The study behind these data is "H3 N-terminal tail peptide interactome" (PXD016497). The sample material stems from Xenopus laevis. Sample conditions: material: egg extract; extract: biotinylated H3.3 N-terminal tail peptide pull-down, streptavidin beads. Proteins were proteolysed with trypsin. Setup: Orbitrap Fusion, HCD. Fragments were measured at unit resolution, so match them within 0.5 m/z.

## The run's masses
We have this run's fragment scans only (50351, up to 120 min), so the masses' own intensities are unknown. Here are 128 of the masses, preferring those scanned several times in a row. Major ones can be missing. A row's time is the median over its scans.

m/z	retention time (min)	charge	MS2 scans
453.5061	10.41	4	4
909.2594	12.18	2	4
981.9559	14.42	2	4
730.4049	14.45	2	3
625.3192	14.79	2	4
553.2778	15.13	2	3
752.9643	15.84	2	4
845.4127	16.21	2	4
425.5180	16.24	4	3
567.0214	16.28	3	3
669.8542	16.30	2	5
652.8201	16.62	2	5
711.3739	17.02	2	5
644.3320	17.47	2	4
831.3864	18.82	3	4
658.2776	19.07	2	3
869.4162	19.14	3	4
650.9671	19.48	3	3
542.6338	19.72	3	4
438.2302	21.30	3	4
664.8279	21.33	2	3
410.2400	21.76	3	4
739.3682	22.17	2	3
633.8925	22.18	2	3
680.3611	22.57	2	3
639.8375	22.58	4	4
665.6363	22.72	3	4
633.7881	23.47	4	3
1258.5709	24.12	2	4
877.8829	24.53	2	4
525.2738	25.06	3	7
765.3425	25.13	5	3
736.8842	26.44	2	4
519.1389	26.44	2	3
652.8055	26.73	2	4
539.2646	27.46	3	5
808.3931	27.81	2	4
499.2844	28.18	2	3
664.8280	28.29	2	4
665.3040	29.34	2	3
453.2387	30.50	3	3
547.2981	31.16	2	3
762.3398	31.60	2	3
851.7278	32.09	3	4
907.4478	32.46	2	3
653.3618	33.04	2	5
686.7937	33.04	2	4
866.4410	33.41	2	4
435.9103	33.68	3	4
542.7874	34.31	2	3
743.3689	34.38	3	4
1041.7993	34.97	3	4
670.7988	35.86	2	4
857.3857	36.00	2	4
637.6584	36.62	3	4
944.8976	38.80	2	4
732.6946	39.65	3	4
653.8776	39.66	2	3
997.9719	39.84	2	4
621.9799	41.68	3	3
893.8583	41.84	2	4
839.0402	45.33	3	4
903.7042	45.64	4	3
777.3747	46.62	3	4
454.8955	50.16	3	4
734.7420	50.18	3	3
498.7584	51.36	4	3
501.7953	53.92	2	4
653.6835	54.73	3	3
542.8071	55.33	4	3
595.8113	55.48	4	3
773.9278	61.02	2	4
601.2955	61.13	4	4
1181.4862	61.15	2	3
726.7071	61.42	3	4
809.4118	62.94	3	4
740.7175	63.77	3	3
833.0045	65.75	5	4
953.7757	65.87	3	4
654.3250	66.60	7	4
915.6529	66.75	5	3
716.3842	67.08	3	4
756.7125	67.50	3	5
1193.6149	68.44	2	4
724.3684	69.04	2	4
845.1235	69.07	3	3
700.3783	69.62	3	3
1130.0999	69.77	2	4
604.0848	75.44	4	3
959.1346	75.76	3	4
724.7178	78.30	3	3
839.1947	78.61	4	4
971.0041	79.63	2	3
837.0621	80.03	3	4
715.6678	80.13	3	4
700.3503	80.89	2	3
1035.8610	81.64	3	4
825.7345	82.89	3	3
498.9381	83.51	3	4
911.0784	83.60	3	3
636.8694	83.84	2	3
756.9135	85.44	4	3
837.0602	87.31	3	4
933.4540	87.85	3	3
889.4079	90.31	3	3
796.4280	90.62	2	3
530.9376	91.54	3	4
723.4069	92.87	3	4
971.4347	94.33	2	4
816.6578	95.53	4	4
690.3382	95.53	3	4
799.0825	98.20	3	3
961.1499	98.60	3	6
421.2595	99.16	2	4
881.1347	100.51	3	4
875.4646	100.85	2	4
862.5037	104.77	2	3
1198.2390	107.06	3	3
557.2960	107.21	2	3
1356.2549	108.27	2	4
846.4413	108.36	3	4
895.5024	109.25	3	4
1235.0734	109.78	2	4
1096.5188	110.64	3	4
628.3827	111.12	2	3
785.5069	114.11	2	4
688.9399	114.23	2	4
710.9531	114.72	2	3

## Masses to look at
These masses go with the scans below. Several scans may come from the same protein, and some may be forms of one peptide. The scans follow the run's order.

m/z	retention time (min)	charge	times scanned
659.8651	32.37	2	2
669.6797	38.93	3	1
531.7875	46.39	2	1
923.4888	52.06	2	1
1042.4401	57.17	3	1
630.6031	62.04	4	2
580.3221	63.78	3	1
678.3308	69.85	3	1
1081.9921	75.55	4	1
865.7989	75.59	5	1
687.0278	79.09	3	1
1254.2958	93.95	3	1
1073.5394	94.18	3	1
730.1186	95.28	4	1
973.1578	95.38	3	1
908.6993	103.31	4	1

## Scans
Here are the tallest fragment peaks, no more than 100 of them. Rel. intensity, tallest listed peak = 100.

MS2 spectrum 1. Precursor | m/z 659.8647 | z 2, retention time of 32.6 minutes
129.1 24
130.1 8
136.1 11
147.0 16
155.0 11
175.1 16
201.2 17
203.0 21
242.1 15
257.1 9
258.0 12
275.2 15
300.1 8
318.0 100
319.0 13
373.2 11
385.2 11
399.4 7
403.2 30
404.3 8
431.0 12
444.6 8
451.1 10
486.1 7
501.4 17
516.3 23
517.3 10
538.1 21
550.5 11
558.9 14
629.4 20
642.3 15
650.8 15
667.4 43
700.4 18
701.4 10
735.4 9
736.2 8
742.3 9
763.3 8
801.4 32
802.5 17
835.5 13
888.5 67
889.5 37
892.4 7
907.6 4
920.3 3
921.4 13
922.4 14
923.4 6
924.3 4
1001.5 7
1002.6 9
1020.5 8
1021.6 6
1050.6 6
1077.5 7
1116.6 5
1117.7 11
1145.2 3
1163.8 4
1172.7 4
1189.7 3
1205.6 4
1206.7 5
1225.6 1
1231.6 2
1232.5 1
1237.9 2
Explained peaks: {"147.0": "y_1", "275.2": "y_2", "403.2": "y_3", "516.3": "y_4", "629.4": "y_5", "700.4": "y_6", "801.4": "y_7", "888.5": "y_8", "1001.5": "y_9", "501.4": "y_9 2+", "1116.6": "y_10", "558.9": "y_10 2+", "1231.6": "y_11", "203.0": "b_2", "318.0": "b_3", "431.0": "b_4", "1172.7": "b_11", "129.1": "y_1-H2O", "257.1": "y_2-H2O", "258.0": "y_2-NH3", "385.2": "y_3-H2O", "300.1": "b_3-H2O", "175.1": "a_2", "650.8": "prec-H2O 2+", "404.3": "y_3 isotope", "517.3": "y_4 isotope", "701.4": "y_6 isotope", "802.5": "y_7 isotope", "889.5": "y_8 isotope", "1232.5": "y_11 isotope"}
Peptide: SDDLSTAILKQK - 0.99
From: Transitional endoplasmic reticulum ATPase (vcp, P23787)

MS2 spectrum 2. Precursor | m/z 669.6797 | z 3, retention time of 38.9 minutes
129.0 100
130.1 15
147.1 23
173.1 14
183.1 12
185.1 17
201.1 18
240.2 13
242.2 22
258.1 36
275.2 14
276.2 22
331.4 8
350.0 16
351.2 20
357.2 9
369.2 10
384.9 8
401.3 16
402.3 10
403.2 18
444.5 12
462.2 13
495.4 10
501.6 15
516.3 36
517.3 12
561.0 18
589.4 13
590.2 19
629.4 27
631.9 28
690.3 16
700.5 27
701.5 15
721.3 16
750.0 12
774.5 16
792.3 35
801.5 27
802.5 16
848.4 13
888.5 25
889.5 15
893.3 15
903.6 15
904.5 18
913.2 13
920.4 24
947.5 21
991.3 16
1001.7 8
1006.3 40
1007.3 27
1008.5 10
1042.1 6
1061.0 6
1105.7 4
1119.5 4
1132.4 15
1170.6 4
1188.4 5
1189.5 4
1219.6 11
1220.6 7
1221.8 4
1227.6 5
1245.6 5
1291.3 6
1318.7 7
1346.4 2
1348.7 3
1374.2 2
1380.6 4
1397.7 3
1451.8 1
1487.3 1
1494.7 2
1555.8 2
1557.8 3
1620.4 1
Relative to scan 1, this peptide measures about 688.30 Da heavier. The peaks in common include scan 1's y_3, y_4, y_5, y_6, y_7, y_8, y_9 and y_9 2+. Moved by the same mass: scan 1's b_3 to 1006.3 (b_10 here), b_4 to 1119.5 (b_11 here).
Explained peaks: {"147.1": "y_1", "275.2": "y_2", "403.2": "y_3", "516.3": "y_4", "629.4": "y_5", "700.5": "y_6", "801.5": "y_7", "401.3": "y_7 2+", "888.5": "y_8", "1001.7": "y_9", "501.6": "y_9 2+", "1318.7": "y_12", "774.5": "y_14 2+", "947.5": "y_18 2+", "201.1": "b_2", "258.1": "b_3", "1006.3": "b_10", "1119.5": "b_11", "129.0": "y_1-H2O", "183.1": "b_2-H2O", "240.2": "b_3-H2O", "1188.4": "b_12-H2O", "173.1": "a_2 or b_4 2+", "517.3": "y_4 isotope", "701.5": "y_6 isotope", "802.5": "y_7 isotope", "889.5": "y_8 isotope", "1007.3": "b_10 isotope", "1189.5": "b_12-H2O isotope"}
Peptide: [Acetyl]-ASGSDTKSDDLSTAILKQK - 0.99
From: Transitional endoplasmic reticulum ATPase (vcp, P23787)

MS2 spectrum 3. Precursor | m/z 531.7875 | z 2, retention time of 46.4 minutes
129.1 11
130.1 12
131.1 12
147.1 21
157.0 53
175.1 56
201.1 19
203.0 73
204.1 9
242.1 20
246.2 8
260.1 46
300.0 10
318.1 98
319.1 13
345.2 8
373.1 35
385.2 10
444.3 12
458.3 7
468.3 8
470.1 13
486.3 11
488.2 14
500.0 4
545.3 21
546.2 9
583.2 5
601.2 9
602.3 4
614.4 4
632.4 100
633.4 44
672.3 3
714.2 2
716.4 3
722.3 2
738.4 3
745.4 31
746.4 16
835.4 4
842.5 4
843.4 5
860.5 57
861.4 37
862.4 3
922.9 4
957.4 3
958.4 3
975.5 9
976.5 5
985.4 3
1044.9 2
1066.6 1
Compared with scan 1, this peptide measures about 256.15 Da lighter. Recurring here: that scan's b_2, b_3 and y_1. Shifted by that mass: that scan's y_4 to 260.1 (y_2 here), y_5 to 373.1 (y_3 here), y_6 to 444.3 (y_4 here), y_7 to 545.3 (y_5 here), y_8 to 632.4 (y_6 here).
Explained peaks: {"147.1": "y_1", "260.1": "y_2", "373.1": "y_3", "444.3": "y_4", "545.3": "y_5", "632.4": "y_6", "745.4": "y_7", "860.5": "y_8", "975.5": "y_9", "488.2": "y_9 2+", "203.0": "b_2", "318.1": "b_3", "129.1": "y_1-H2O", "130.1": "y_1-NH3", "242.1": "y_2-H2O", "614.4": "y_6-H2O", "842.5": "y_8-H2O", "843.4": "y_8-NH3", "958.4": "y_9-NH3", "300.0": "b_3-H2O", "500.0": "b_5-H2O", "601.2": "b_6-H2O", "672.3": "b_7-H2O", "175.1": "a_2", "546.2": "y_5 isotope", "602.3": "b_6-H2O isotope", "633.4": "y_6 isotope", "746.4": "y_7 isotope", "861.4": "y_8 isotope", "976.5": "y_9 isotope"}
Peptide: SDDLSTAILK - 0.99
From: Transitional endoplasmic reticulum ATPase (vcp, P23787)

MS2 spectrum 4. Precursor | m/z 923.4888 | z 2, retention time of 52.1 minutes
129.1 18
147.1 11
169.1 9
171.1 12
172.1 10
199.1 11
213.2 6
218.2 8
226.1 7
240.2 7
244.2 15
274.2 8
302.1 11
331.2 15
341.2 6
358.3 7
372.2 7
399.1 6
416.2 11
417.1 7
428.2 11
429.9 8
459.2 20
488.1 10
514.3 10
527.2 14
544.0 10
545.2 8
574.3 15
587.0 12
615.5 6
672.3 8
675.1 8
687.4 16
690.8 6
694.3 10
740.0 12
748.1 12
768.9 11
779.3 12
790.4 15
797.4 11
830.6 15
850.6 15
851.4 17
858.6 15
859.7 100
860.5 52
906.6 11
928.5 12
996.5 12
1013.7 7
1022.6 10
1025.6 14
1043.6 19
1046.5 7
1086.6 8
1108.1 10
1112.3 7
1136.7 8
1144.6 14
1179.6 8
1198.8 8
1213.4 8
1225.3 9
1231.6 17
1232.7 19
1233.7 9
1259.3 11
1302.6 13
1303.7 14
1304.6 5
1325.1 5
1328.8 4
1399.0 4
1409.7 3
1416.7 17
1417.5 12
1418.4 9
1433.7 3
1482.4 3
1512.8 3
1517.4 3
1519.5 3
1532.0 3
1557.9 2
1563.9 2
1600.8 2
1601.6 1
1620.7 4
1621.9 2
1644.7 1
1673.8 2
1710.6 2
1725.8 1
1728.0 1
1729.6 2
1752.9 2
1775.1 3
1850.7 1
Explained peaks: {"147.1": "y_1", "331.2": "y_3", "459.2": "y_4", "574.3": "y_5", "687.4": "y_6", "928.5": "y_9", "1043.6": "y_10", "1144.6": "y_11", "1231.6": "y_12", "1302.6": "y_13", "1416.7": "y_14", "1563.9": "y_15", "1620.7": "y_16", "859.7": "y_17 2+", "226.1": "b_3", "1025.6": "y_10-H2O", "527.2": "b_6-NH3", "129.1": "b_2 or y_1-H2O", "850.6": "b_18 2+ or y_17-H2O 2+", "1621.9": "y_16 isotope"}
Peptide: GAPGFNASTDAAVLDKAIK - 0.99
From: Annexin (XELAEV_18010117mg, A0A974DTL0)

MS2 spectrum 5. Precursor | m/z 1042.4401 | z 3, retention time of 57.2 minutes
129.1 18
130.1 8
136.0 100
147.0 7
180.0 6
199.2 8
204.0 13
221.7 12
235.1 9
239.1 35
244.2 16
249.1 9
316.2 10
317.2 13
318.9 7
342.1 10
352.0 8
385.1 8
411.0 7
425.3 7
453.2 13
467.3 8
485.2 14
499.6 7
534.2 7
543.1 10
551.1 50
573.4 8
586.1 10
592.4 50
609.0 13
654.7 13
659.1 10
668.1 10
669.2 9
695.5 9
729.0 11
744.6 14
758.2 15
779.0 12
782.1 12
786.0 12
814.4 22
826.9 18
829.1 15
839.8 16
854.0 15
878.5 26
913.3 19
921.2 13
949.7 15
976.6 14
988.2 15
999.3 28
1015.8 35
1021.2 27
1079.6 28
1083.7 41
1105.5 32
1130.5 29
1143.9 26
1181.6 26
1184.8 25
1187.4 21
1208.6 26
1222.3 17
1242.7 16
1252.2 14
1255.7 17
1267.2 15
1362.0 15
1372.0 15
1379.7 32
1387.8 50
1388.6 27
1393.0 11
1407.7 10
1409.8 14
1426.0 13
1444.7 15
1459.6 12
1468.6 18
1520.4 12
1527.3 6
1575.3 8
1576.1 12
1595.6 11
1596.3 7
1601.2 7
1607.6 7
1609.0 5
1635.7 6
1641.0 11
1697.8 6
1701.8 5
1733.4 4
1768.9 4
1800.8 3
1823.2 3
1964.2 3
Explained peaks: {"239.1": "y_2", "352.0": "y_3", "467.3": "y_4", "1184.8": "y_24 2+", "316.2": "b_3", "592.4": "b_14 2+", "1143.9": "b_26 2+", "1387.8": "b_30 2+", "1595.6": "y_14-H2O", "1407.7": "b_18-H2O", "814.4": "b_10 or b_20 2+", "136.0": "imm. Y"}
Peptide: FPAGGQAGAGPSQGAGGGSDGSHFTEEEDDLYG - 0.80
From: a variant or close relative of Transitional endoplasmic reticulum ATPase (vcp, P23787), if the peptide is right

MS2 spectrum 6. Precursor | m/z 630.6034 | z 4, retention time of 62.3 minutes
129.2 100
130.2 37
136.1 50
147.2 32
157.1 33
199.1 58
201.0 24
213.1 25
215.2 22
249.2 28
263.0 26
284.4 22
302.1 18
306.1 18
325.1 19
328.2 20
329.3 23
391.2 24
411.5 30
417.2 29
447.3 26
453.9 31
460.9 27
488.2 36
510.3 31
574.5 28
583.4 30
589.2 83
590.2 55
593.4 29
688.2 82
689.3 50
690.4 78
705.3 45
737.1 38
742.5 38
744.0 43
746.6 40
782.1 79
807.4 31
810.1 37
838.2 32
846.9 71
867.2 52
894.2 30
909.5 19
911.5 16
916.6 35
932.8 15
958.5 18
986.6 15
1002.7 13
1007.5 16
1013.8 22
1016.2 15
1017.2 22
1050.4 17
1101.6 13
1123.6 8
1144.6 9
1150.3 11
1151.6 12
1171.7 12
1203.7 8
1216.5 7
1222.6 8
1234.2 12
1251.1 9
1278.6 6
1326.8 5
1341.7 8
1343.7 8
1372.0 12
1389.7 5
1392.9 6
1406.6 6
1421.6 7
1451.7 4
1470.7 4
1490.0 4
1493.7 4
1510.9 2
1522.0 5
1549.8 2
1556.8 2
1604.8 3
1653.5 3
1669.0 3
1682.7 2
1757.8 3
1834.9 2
Explained peaks: {"147.2": "y_1", "417.2": "y_4", "488.2": "y_5", "589.2": "y_6", "688.2": "y_7", "958.5": "y_10", "1278.6": "b_10", "810.1": "b_14 2+", "867.2": "b_15 2+", "916.6": "b_16 2+", "1151.6": "b_21 2+", "129.2": "y_1-H2O", "201.0": "y_2-NH3", "328.2": "y_3-H2O", "807.4": "b_6-H2O", "737.1": "b_12-H2O 2+", "1007.5": "b_18-H2O 2+", "249.2": "a_2", "136.1": "imm. Y"}
Peptide: YIKEKYPDLQVIAGNVVTAAQAK - 0.99
From: Inosine-5'-monophosphate dehydrogenase (impdh2.S, A0A8J1MZF9)

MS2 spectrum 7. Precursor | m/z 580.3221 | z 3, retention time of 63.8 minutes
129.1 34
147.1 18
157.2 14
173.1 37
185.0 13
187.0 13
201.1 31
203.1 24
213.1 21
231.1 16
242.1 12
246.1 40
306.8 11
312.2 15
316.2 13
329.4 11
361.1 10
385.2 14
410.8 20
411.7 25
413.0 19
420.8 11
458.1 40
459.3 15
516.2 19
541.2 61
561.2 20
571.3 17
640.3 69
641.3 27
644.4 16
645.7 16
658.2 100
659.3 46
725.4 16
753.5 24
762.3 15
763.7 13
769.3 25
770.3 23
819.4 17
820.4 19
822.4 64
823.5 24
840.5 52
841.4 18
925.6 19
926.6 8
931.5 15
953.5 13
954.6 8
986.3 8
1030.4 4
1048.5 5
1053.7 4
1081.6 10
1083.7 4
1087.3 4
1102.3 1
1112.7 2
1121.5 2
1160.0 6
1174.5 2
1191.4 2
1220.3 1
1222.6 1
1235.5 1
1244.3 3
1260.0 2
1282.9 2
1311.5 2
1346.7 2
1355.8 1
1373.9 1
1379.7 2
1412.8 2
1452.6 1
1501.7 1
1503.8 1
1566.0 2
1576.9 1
Explained peaks: {"147.1": "y_1", "246.1": "y_2", "361.1": "y_3", "458.1": "y_4", "561.2": "y_5", "658.2": "y_6", "986.3": "y_9", "820.4": "y_15 2+", "185.0": "b_3 2+", "640.3": "b_6", "753.5": "b_7", "840.5": "b_8", "420.8": "b_8 2+", "953.5": "b_9", "1081.6": "b_10", "769.3": "y_7-NH3", "822.4": "b_8-H2O", "411.7": "b_8-H2O 2+", "725.4": "a_7", "541.2": "b_5 or b_10 2+", "459.3": "y_4 isotope", "659.3": "y_6 isotope", "823.5": "b_8-H2O isotope", "841.4": "b_8 isotope", "954.6": "b_9 isotope"}
Peptide: VRLGDVISIQPCPDVK - 0.98
From: Transitional endoplasmic reticulum ATPase (vcp, P23787)

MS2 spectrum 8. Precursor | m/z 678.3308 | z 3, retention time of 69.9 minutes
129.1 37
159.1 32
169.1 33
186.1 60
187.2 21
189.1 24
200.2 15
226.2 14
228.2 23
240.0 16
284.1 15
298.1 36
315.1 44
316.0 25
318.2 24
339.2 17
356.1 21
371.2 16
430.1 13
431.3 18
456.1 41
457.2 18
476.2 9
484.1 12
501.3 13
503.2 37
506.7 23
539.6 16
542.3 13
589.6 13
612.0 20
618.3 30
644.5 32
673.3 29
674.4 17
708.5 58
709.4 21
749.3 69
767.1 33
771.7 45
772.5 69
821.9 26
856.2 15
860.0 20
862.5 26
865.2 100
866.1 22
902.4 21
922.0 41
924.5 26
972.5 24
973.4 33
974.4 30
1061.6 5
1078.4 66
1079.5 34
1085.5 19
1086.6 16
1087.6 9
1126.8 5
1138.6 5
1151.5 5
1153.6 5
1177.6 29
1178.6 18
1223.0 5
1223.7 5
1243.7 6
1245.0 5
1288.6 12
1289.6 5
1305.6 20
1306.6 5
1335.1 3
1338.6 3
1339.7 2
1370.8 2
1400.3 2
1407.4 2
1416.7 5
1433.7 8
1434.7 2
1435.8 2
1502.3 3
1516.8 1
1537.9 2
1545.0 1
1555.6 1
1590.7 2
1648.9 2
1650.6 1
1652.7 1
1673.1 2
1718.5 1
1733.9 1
Explained peaks: {"318.2": "y_4", "503.2": "y_6", "618.3": "y_7", "749.3": "y_8", "862.5": "y_9", "1078.4": "y_11", "539.6": "y_11 2+", "1177.6": "y_12", "589.6": "y_12 2+", "1305.6": "y_13", "1433.7": "y_14", "767.1": "y_15 2+", "860.0": "y_16 2+", "924.5": "y_17 2+", "186.1": "b_2", "315.1": "b_3", "501.3": "b_4", "708.5": "b_12 2+", "129.1": "y_1-H2O", "1288.6": "y_13-NH3", "644.5": "y_13-H2O 2+", "1416.7": "y_14-NH3", "972.5": "y_18-H2O 2+", "169.1": "b_2-NH3", "298.1": "b_3-NH3", "484.1": "b_4-NH3", "1153.6": "b_10-H2O", "159.1": "imm. W", "1079.5": "y_11 isotope", "1178.6": "y_12 isotope", "1289.6": "y_13-NH3 isotope", "1306.6": "y_13 isotope", "1434.7": "y_14 isotope"}
Peptide: ANEWVQQVSELMDGKGGGK - 0.99
From: Alanine--tRNA ligase (LOC100158432, B1WBD3)

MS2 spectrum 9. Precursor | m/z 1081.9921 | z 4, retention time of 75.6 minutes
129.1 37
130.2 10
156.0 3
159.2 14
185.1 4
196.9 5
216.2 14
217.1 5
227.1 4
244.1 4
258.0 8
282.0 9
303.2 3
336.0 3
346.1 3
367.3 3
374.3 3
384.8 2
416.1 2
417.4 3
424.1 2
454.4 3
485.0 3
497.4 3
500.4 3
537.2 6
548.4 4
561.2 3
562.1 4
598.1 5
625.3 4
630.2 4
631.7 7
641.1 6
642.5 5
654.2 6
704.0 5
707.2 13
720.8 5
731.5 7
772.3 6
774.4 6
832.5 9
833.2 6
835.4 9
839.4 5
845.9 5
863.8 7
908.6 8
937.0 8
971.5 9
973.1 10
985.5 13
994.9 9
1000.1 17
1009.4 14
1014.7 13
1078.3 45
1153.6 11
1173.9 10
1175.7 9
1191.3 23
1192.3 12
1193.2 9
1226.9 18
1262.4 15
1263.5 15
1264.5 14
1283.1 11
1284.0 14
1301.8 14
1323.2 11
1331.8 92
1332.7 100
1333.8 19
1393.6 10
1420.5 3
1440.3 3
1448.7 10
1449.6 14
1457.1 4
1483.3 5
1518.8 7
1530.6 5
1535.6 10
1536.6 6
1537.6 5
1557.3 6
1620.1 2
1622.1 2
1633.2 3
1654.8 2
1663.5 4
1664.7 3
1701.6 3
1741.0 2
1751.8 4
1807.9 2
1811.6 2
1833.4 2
Explained peaks: {"537.2": "y_4", "707.2": "y_6", "1009.4": "y_9", "1153.6": "y_11", "1191.3": "y_21 2+", "1226.9": "y_22 2+", "1283.1": "y_23 2+", "1331.8": "y_24 2+", "1262.4": "b_10", "631.7": "b_10 2+", "1535.6": "b_12", "1663.5": "b_13", "832.5": "b_13 2+", "973.1": "b_16 2+", "1078.3": "b_18 2+", "1263.5": "b_21 2+", "971.5": "b_24 3+", "1301.8": "b_34 3+", "129.1": "y_1-H2O", "258.0": "y_2-H2O", "1420.5": "a_11", "1536.6": "b_12 isotope", "1664.7": "b_13 isotope"}
Peptide: WSDERNDEDDWSKPLAPNDRVEQELFSGSNTGINFEK - 0.99
From: a variant or close relative of Putative ATP-dependent RNA helicase an3 (an3, P24346)

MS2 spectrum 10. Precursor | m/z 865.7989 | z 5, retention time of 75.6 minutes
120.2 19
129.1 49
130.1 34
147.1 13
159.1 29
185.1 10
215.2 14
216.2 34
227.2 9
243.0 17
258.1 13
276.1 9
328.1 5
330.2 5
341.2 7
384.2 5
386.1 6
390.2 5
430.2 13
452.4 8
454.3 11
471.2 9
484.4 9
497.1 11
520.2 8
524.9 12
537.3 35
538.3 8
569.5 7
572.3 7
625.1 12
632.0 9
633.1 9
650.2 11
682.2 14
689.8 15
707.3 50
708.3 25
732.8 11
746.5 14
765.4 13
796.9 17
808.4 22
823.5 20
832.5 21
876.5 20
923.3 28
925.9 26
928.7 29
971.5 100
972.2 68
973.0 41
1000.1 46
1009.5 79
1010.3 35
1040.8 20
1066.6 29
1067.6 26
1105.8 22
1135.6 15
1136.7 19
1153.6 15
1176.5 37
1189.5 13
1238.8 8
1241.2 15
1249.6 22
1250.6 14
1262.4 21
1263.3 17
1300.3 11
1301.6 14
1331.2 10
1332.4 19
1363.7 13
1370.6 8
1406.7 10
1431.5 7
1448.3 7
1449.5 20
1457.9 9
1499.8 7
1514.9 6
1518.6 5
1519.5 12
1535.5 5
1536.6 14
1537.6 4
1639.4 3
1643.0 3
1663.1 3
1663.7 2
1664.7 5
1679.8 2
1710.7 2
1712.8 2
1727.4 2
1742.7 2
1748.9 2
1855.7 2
The same neutral mass as scan 9, in a different charge state and at about the same time. Recurring here: scan 9's b_13, b_13 2+, b_24 3+, b_34 3+, y_4, y_6, y_9 and y_11.
Explained peaks: {"147.1": "y_1", "276.1": "y_2", "537.3": "y_4", "650.2": "y_5", "707.3": "y_6", "808.4": "y_7", "1009.5": "y_9", "1066.6": "y_10", "1153.6": "y_11", "452.4": "b_7 2+", "1262.4": "b_10", "632.0": "b_10 2+", "1535.5": "b_12", "1663.7": "b_13", "832.5": "b_13 2+", "971.5": "b_24 3+", "1301.6": "b_34 3+", "129.1": "y_1-H2O", "258.1": "y_2-H2O", "520.2": "y_4-NH3", "1431.5": "b_11-NH3", "1518.6": "b_12-NH3", "1742.7": "b_14-H2O", "1855.7": "b_15-H2O", "159.1": "imm. W", "538.3": "y_4 isotope", "708.3": "y_6 isotope", "1010.3": "y_9 isotope", "1263.3": "b_10 isotope"}
Peptide: WSDERNDEDDWSKPLAPNDRVEQELFSGSNTGINFEK - 0.99
From: a variant or close relative of Putative ATP-dependent RNA helicase an3 (an3, P24346)

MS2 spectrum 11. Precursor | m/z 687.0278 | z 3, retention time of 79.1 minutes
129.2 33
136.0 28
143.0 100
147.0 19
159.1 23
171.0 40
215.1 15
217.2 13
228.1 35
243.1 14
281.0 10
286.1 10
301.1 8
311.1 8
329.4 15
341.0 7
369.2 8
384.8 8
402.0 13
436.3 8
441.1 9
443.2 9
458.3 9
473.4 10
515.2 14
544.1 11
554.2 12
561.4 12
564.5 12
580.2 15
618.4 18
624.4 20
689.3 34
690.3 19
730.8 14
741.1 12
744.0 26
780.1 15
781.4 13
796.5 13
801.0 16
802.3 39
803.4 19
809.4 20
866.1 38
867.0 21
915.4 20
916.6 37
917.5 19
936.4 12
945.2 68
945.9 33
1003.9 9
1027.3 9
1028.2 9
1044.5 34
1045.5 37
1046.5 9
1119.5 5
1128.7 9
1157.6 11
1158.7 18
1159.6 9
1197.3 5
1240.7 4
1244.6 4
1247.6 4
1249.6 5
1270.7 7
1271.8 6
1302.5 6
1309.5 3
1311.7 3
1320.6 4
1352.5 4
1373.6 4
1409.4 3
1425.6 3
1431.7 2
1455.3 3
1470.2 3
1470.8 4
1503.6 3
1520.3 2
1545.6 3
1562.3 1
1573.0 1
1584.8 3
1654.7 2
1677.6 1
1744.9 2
Explained peaks: {"147.0": "y_1", "618.4": "y_5", "689.3": "y_6", "802.3": "y_7", "402.0": "y_7 2+", "915.4": "y_8", "1044.5": "y_9", "1157.6": "y_10", "1270.7": "y_11", "744.0": "y_13 2+", "866.1": "y_15 2+", "916.6": "y_16 2+", "945.2": "y_17 2+", "171.0": "b_2", "228.1": "b_3", "129.2": "y_1-H2O", "243.1": "y_2-H2O", "311.1": "b_4-H2O", "143.0": "a_2", "301.1": "a_4", "458.3": "y_8 2+ or y_12 3+", "936.4": "y_17-NH3 2+ or y_17-H2O 2+", "690.3": "y_6 isotope", "803.4": "y_7 isotope", "1271.8": "y_11 isotope"}
Peptide: GLGTDEDTLIEILASRNNK - 0.99
From: Annexin (XELAEV_18010117mg, A0A974DTL0)

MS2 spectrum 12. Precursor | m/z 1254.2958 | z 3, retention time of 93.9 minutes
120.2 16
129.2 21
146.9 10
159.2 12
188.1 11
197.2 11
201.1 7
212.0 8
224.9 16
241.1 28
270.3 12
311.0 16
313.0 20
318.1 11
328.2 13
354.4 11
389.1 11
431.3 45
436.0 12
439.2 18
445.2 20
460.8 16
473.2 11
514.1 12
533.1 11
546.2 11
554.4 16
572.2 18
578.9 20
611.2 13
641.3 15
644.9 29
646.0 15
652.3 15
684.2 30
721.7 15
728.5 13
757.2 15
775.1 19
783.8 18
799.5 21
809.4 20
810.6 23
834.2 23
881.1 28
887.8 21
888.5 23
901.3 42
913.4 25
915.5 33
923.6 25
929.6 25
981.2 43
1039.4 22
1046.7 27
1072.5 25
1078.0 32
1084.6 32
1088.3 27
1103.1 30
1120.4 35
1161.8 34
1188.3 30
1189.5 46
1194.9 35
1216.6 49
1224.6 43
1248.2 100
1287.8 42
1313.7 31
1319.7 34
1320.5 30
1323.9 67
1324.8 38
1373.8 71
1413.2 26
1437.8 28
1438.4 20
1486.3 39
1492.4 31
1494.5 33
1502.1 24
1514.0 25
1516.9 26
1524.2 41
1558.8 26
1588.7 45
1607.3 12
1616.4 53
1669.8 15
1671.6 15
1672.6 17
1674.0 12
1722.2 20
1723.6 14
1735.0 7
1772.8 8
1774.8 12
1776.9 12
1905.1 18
Explained peaks: {"146.9": "y_1", "728.5": "y_6", "799.5": "y_7", "436.0": "y_8 2+", "1189.5": "y_11", "1373.8": "y_13", "901.3": "y_18 2+", "1323.9": "y_26 2+", "1502.1": "y_29 2+", "1558.8": "y_30 2+", "1616.4": "y_31 2+", "1078.0": "y_31 3+", "1723.6": "y_33 2+", "1216.6": "y_35 3+", "201.1": "b_2", "431.3": "b_4", "981.2": "b_18 2+", "1194.9": "b_23 2+", "129.2": "y_1-H2O", "1607.3": "y_31-H2O 2+", "1772.8": "y_34-NH3 2+", "1248.2": "prec-H2O 3+"}
Peptide: LSDDVDLEQVAN[Deamidated]ETHGHVGADLAALCSEAALQAIRK - 0.35; alternatively LSDDVDLEQVANETHGHVGADLAALCSEAALQAIRK at M+1 - 0.30; alternatively LSDDVDLEQ[Deamidated]VANETHGHVGADLAALCSEAALQAIRK - 0.25
From: Transitional endoplasmic reticulum ATPase (vcp, P23787)

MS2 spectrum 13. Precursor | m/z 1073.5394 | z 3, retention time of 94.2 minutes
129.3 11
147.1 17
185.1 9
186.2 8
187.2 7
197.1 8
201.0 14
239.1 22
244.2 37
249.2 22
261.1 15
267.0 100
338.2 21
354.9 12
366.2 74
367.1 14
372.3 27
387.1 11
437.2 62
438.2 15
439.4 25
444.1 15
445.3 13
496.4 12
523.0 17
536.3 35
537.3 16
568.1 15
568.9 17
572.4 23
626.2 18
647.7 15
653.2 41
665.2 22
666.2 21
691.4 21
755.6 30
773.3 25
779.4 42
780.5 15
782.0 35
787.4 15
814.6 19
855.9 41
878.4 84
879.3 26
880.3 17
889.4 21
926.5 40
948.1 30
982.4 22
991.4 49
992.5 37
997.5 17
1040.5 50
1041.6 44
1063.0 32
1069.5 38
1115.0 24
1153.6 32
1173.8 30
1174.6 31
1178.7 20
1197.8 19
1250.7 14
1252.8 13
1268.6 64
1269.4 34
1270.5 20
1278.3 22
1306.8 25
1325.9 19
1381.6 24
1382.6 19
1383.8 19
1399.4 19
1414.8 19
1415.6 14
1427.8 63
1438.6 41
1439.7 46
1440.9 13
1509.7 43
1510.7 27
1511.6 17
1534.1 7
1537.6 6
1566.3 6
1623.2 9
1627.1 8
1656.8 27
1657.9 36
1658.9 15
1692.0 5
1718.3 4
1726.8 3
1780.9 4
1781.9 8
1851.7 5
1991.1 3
Explained peaks: {"147.1": "y_1", "653.2": "y_7", "926.5": "y_10", "1040.5": "y_11", "1153.6": "y_12", "1268.6": "y_13", "1381.6": "y_14", "691.4": "y_14 2+", "1438.6": "y_15", "1509.7": "y_16", "755.6": "y_16 2+", "1656.8": "y_17", "1115.0": "y_22 2+", "267.0": "b_2", "366.2": "b_3", "437.2": "b_4", "536.3": "b_5", "665.2": "b_6", "779.4": "b_7", "878.4": "b_8", "991.4": "b_9", "496.4": "b_9 2+", "1306.8": "b_12", "782.0": "b_14 2+", "855.9": "b_15 2+", "1780.9": "b_16", "249.2": "b_2-H2O", "1174.6": "b_11-NH3", "1692.0": "b_15-H2O", "239.1": "a_2", "338.2": "a_3", "367.1": "b_3 isotope", "438.2": "b_4 isotope", "537.3": "b_5 isotope", "780.5": "b_7 isotope", "879.3": "b_8 isotope", "992.5": "b_9 isotope", "1269.4": "y_13 isotope", "1382.6": "y_14 isotope", "1439.7": "y_15 isotope", "1510.7": "y_16 isotope"}
Peptide: [Acetyl]-SHVAVENVLSLDQQFAGLDLNSADAHGAGIK - 0.99
From: a variant or close relative of Putative ATP-dependent RNA helicase an3 (an3, P24346)

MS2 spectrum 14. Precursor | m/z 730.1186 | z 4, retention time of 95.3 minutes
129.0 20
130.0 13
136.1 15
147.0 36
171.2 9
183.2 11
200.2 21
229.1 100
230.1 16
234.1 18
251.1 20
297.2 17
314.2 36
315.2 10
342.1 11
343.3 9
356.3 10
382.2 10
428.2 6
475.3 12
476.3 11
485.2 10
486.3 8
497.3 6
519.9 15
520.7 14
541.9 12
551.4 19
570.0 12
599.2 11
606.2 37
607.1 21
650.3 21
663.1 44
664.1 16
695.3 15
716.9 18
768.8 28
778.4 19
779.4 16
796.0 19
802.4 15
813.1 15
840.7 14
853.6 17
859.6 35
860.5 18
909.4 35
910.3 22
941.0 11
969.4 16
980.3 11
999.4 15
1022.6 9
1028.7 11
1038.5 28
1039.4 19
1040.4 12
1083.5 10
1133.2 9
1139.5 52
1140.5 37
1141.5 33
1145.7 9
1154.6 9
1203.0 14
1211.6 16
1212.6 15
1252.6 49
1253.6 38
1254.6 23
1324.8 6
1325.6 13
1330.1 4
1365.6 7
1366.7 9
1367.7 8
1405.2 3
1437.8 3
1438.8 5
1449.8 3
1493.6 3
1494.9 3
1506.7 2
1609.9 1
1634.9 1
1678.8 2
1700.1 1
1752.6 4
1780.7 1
Explained peaks: {"147.0": "y_1", "475.3": "y_4", "606.2": "y_5", "778.4": "y_7", "909.4": "y_8", "1038.5": "y_9", "519.9": "y_9 2+", "1139.5": "y_10", "1252.6": "y_11", "1365.6": "y_12", "1493.6": "y_13", "1145.7": "y_21 2+", "1203.0": "y_23 2+", "802.4": "y_23 3+", "840.7": "y_24 3+", "859.6": "y_25 3+", "229.1": "b_3", "342.1": "b_4", "200.2": "b_5 2+", "599.2": "b_14 2+", "129.0": "y_1-H2O", "382.2": "b_5-NH3", "910.3": "y_8 isotope", "1039.4": "y_9 isotope", "1140.5": "y_10 isotope", "1253.6": "y_11 isotope"}
Peptide: GGNIGDGGGAADRVINQILTEMDGMSIKK - 0.99
From: Transitional endoplasmic reticulum ATPase (vcp, P23787)

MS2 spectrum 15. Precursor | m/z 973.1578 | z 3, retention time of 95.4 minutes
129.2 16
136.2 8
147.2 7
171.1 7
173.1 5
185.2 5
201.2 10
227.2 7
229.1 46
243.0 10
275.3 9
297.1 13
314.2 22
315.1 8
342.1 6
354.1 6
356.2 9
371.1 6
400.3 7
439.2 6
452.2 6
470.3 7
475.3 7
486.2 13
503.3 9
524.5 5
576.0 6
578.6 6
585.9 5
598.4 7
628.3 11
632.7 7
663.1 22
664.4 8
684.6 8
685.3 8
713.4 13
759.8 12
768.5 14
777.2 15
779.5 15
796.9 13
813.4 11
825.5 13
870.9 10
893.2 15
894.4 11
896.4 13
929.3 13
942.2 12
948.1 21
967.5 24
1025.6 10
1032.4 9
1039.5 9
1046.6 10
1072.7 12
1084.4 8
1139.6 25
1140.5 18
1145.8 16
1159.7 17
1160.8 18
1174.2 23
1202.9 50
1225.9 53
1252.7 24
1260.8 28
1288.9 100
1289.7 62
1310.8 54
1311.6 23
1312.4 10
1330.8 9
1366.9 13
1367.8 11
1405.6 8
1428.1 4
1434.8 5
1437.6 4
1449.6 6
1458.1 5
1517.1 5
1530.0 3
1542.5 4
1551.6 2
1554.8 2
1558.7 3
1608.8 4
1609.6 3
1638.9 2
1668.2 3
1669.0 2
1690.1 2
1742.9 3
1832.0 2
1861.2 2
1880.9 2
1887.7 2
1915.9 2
The same neutral mass as scan 14, at another charge and at about the same time. Shared peaks include scan 14's b_3, b_4, y_1, y_4, y_10, y_11, y_21 2+ and y_23 2+.
Explained peaks: {"147.2": "y_1", "275.3": "y_2", "475.3": "y_4", "1139.6": "y_10", "1252.7": "y_11", "1145.8": "y_21 2+", "1174.2": "y_22 2+", "1202.9": "y_23 2+", "1288.9": "y_25 2+", "229.1": "b_3", "342.1": "b_4", "628.3": "b_8", "685.3": "b_9", "1310.8": "b_15", "129.2": "y_1-H2O", "1072.7": "y_19-H2O 2+", "201.2": "a_3", "486.2": "a_6", "777.2": "b_17 2+ or y_22-H2O 3+", "967.5": "prec-H2O 3+", "1140.5": "y_10 isotope"}
Peptide: GGNIGDGGGAADRVINQILTEMDGMSIKK - 0.99
From: Transitional endoplasmic reticulum ATPase (vcp, P23787)

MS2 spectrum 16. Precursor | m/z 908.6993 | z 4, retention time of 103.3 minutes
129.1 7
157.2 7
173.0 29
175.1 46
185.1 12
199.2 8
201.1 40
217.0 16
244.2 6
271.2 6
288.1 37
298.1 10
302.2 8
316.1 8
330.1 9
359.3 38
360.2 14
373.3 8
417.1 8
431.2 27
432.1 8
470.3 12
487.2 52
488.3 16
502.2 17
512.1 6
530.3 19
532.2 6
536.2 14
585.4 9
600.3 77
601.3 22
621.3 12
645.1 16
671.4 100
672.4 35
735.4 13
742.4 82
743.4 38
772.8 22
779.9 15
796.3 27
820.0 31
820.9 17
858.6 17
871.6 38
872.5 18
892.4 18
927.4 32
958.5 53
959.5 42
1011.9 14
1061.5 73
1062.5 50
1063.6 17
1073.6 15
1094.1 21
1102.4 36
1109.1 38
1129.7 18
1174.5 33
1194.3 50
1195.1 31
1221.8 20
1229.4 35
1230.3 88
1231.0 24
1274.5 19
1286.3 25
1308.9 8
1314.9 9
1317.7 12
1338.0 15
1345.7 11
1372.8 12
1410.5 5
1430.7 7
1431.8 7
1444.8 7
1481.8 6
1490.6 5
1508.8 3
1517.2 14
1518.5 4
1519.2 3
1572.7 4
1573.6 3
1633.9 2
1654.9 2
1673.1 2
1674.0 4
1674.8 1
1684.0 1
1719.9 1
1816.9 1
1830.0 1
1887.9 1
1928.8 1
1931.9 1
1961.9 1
Explained peaks: {"175.1": "y_1", "288.1": "y_2", "359.3": "y_3", "487.2": "y_4", "244.2": "y_4 2+", "600.3": "y_5", "671.4": "y_6", "742.4": "y_7", "871.6": "y_8", "958.5": "y_9", "1061.5": "y_10", "1174.5": "y_11", "201.1": "b_2", "316.1": "b_3", "431.2": "b_4", "530.3": "b_5", "645.1": "b_6", "621.3": "b_17 3+", "1194.3": "b_23 2+", "796.3": "b_23 3+", "1229.4": "b_24 2+", "820.0": "b_24 3+", "1286.3": "b_25 2+", "1338.0": "b_26 2+", "892.4": "b_26 3+", "157.2": "y_1-H2O", "271.2": "y_2-NH3", "470.3": "y_4-NH3", "1654.9": "y_17-H2O", "298.1": "b_3-H2O", "512.1": "b_5-H2O", "1410.5": "b_13-H2O", "173.0": "a_2", "502.2": "a_5", "735.4": "y_22 3+ or b_21 3+", "1102.4": "y_22 2+ or b_21 2+", "360.2": "y_3 isotope", "432.1": "b_4 isotope", "488.3": "y_4 isotope", "601.3": "y_5 isotope", "672.4": "y_6 isotope", "743.4": "y_7 isotope", "872.5": "y_8 isotope", "1062.5": "y_10 isotope"}
Peptide: LSDDVDLEQVANETHGHVGADLAALCSEAALQAIR - 0.99
From: Transitional endoplasmic reticulum ATPase (vcp, P23787)

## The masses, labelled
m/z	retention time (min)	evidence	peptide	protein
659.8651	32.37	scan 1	SDDLSTAILKQK	vcp
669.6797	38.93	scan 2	[Acetyl]-ASGSDTKSDDLSTAILKQK	vcp
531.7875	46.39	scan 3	SDDLSTAILK	vcp
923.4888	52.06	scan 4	GAPGFNASTDAAVLDKAIK	Annexin (A0A974DTL0)
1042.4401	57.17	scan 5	FPAGGQAGAGPSQGAGGGSDGSHFTEEEDDLYG (uncertain)	a variant or close relative of vcp, if the peptide is right
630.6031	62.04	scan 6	YIKEKYPDLQVIAGNVVTAAQAK	impdh2.S
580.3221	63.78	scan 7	VRLGDVISIQPCPDVK	vcp
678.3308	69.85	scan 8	ANEWVQQVSELMDGKGGGK	Alanine--tRNA ligase (B1WBD3)
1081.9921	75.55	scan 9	WSDERNDEDDWSKPLAPNDRVEQELFSGSNTGINFEK	a variant or close relative of an3
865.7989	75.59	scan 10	WSDERNDEDDWSKPLAPNDRVEQELFSGSNTGINFEK	a variant or close relative of an3
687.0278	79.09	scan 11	GLGTDEDTLIEILASRNNK	Annexin (A0A974DTL0)
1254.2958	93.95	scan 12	LSDDVDLEQVAN[Deamidated]ETHGHVGADLAALCSEAALQAIRK (uncertain)	vcp
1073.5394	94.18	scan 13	[Acetyl]-SHVAVENVLSLDQQFAGLDLNSADAHGAGIK	a variant or close relative of an3
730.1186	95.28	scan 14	GGNIGDGGGAADRVINQILTEMDGMSIKK	vcp
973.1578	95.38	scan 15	GGNIGDGGGAADRVINQILTEMDGMSIKK	vcp
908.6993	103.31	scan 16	LSDDVDLEQVANETHGHVGADLAALCSEAALQAIR	vcp

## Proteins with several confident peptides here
- Scans 1, 2, 3, 7, 12, 14, 15 and 16: 7 peptides of Transitional endoplasmic reticulum ATPase (vcp, P23787). These scans cover residues 2-20, 94-109, 390-425 and 587-615 of its 805 residues. Scan 5 may belong here too.
- Scans 4 and 11: 2 peptides of Annexin (XELAEV_18010117mg, A0A974DTL0). These scans cover residues 30-48 and 121-139 of its 338 residues.
- Scans 9, 10 and 13: 2 peptides of Putative ATP-dependent RNA helicase an3 (an3, P24346) or of its close relatives.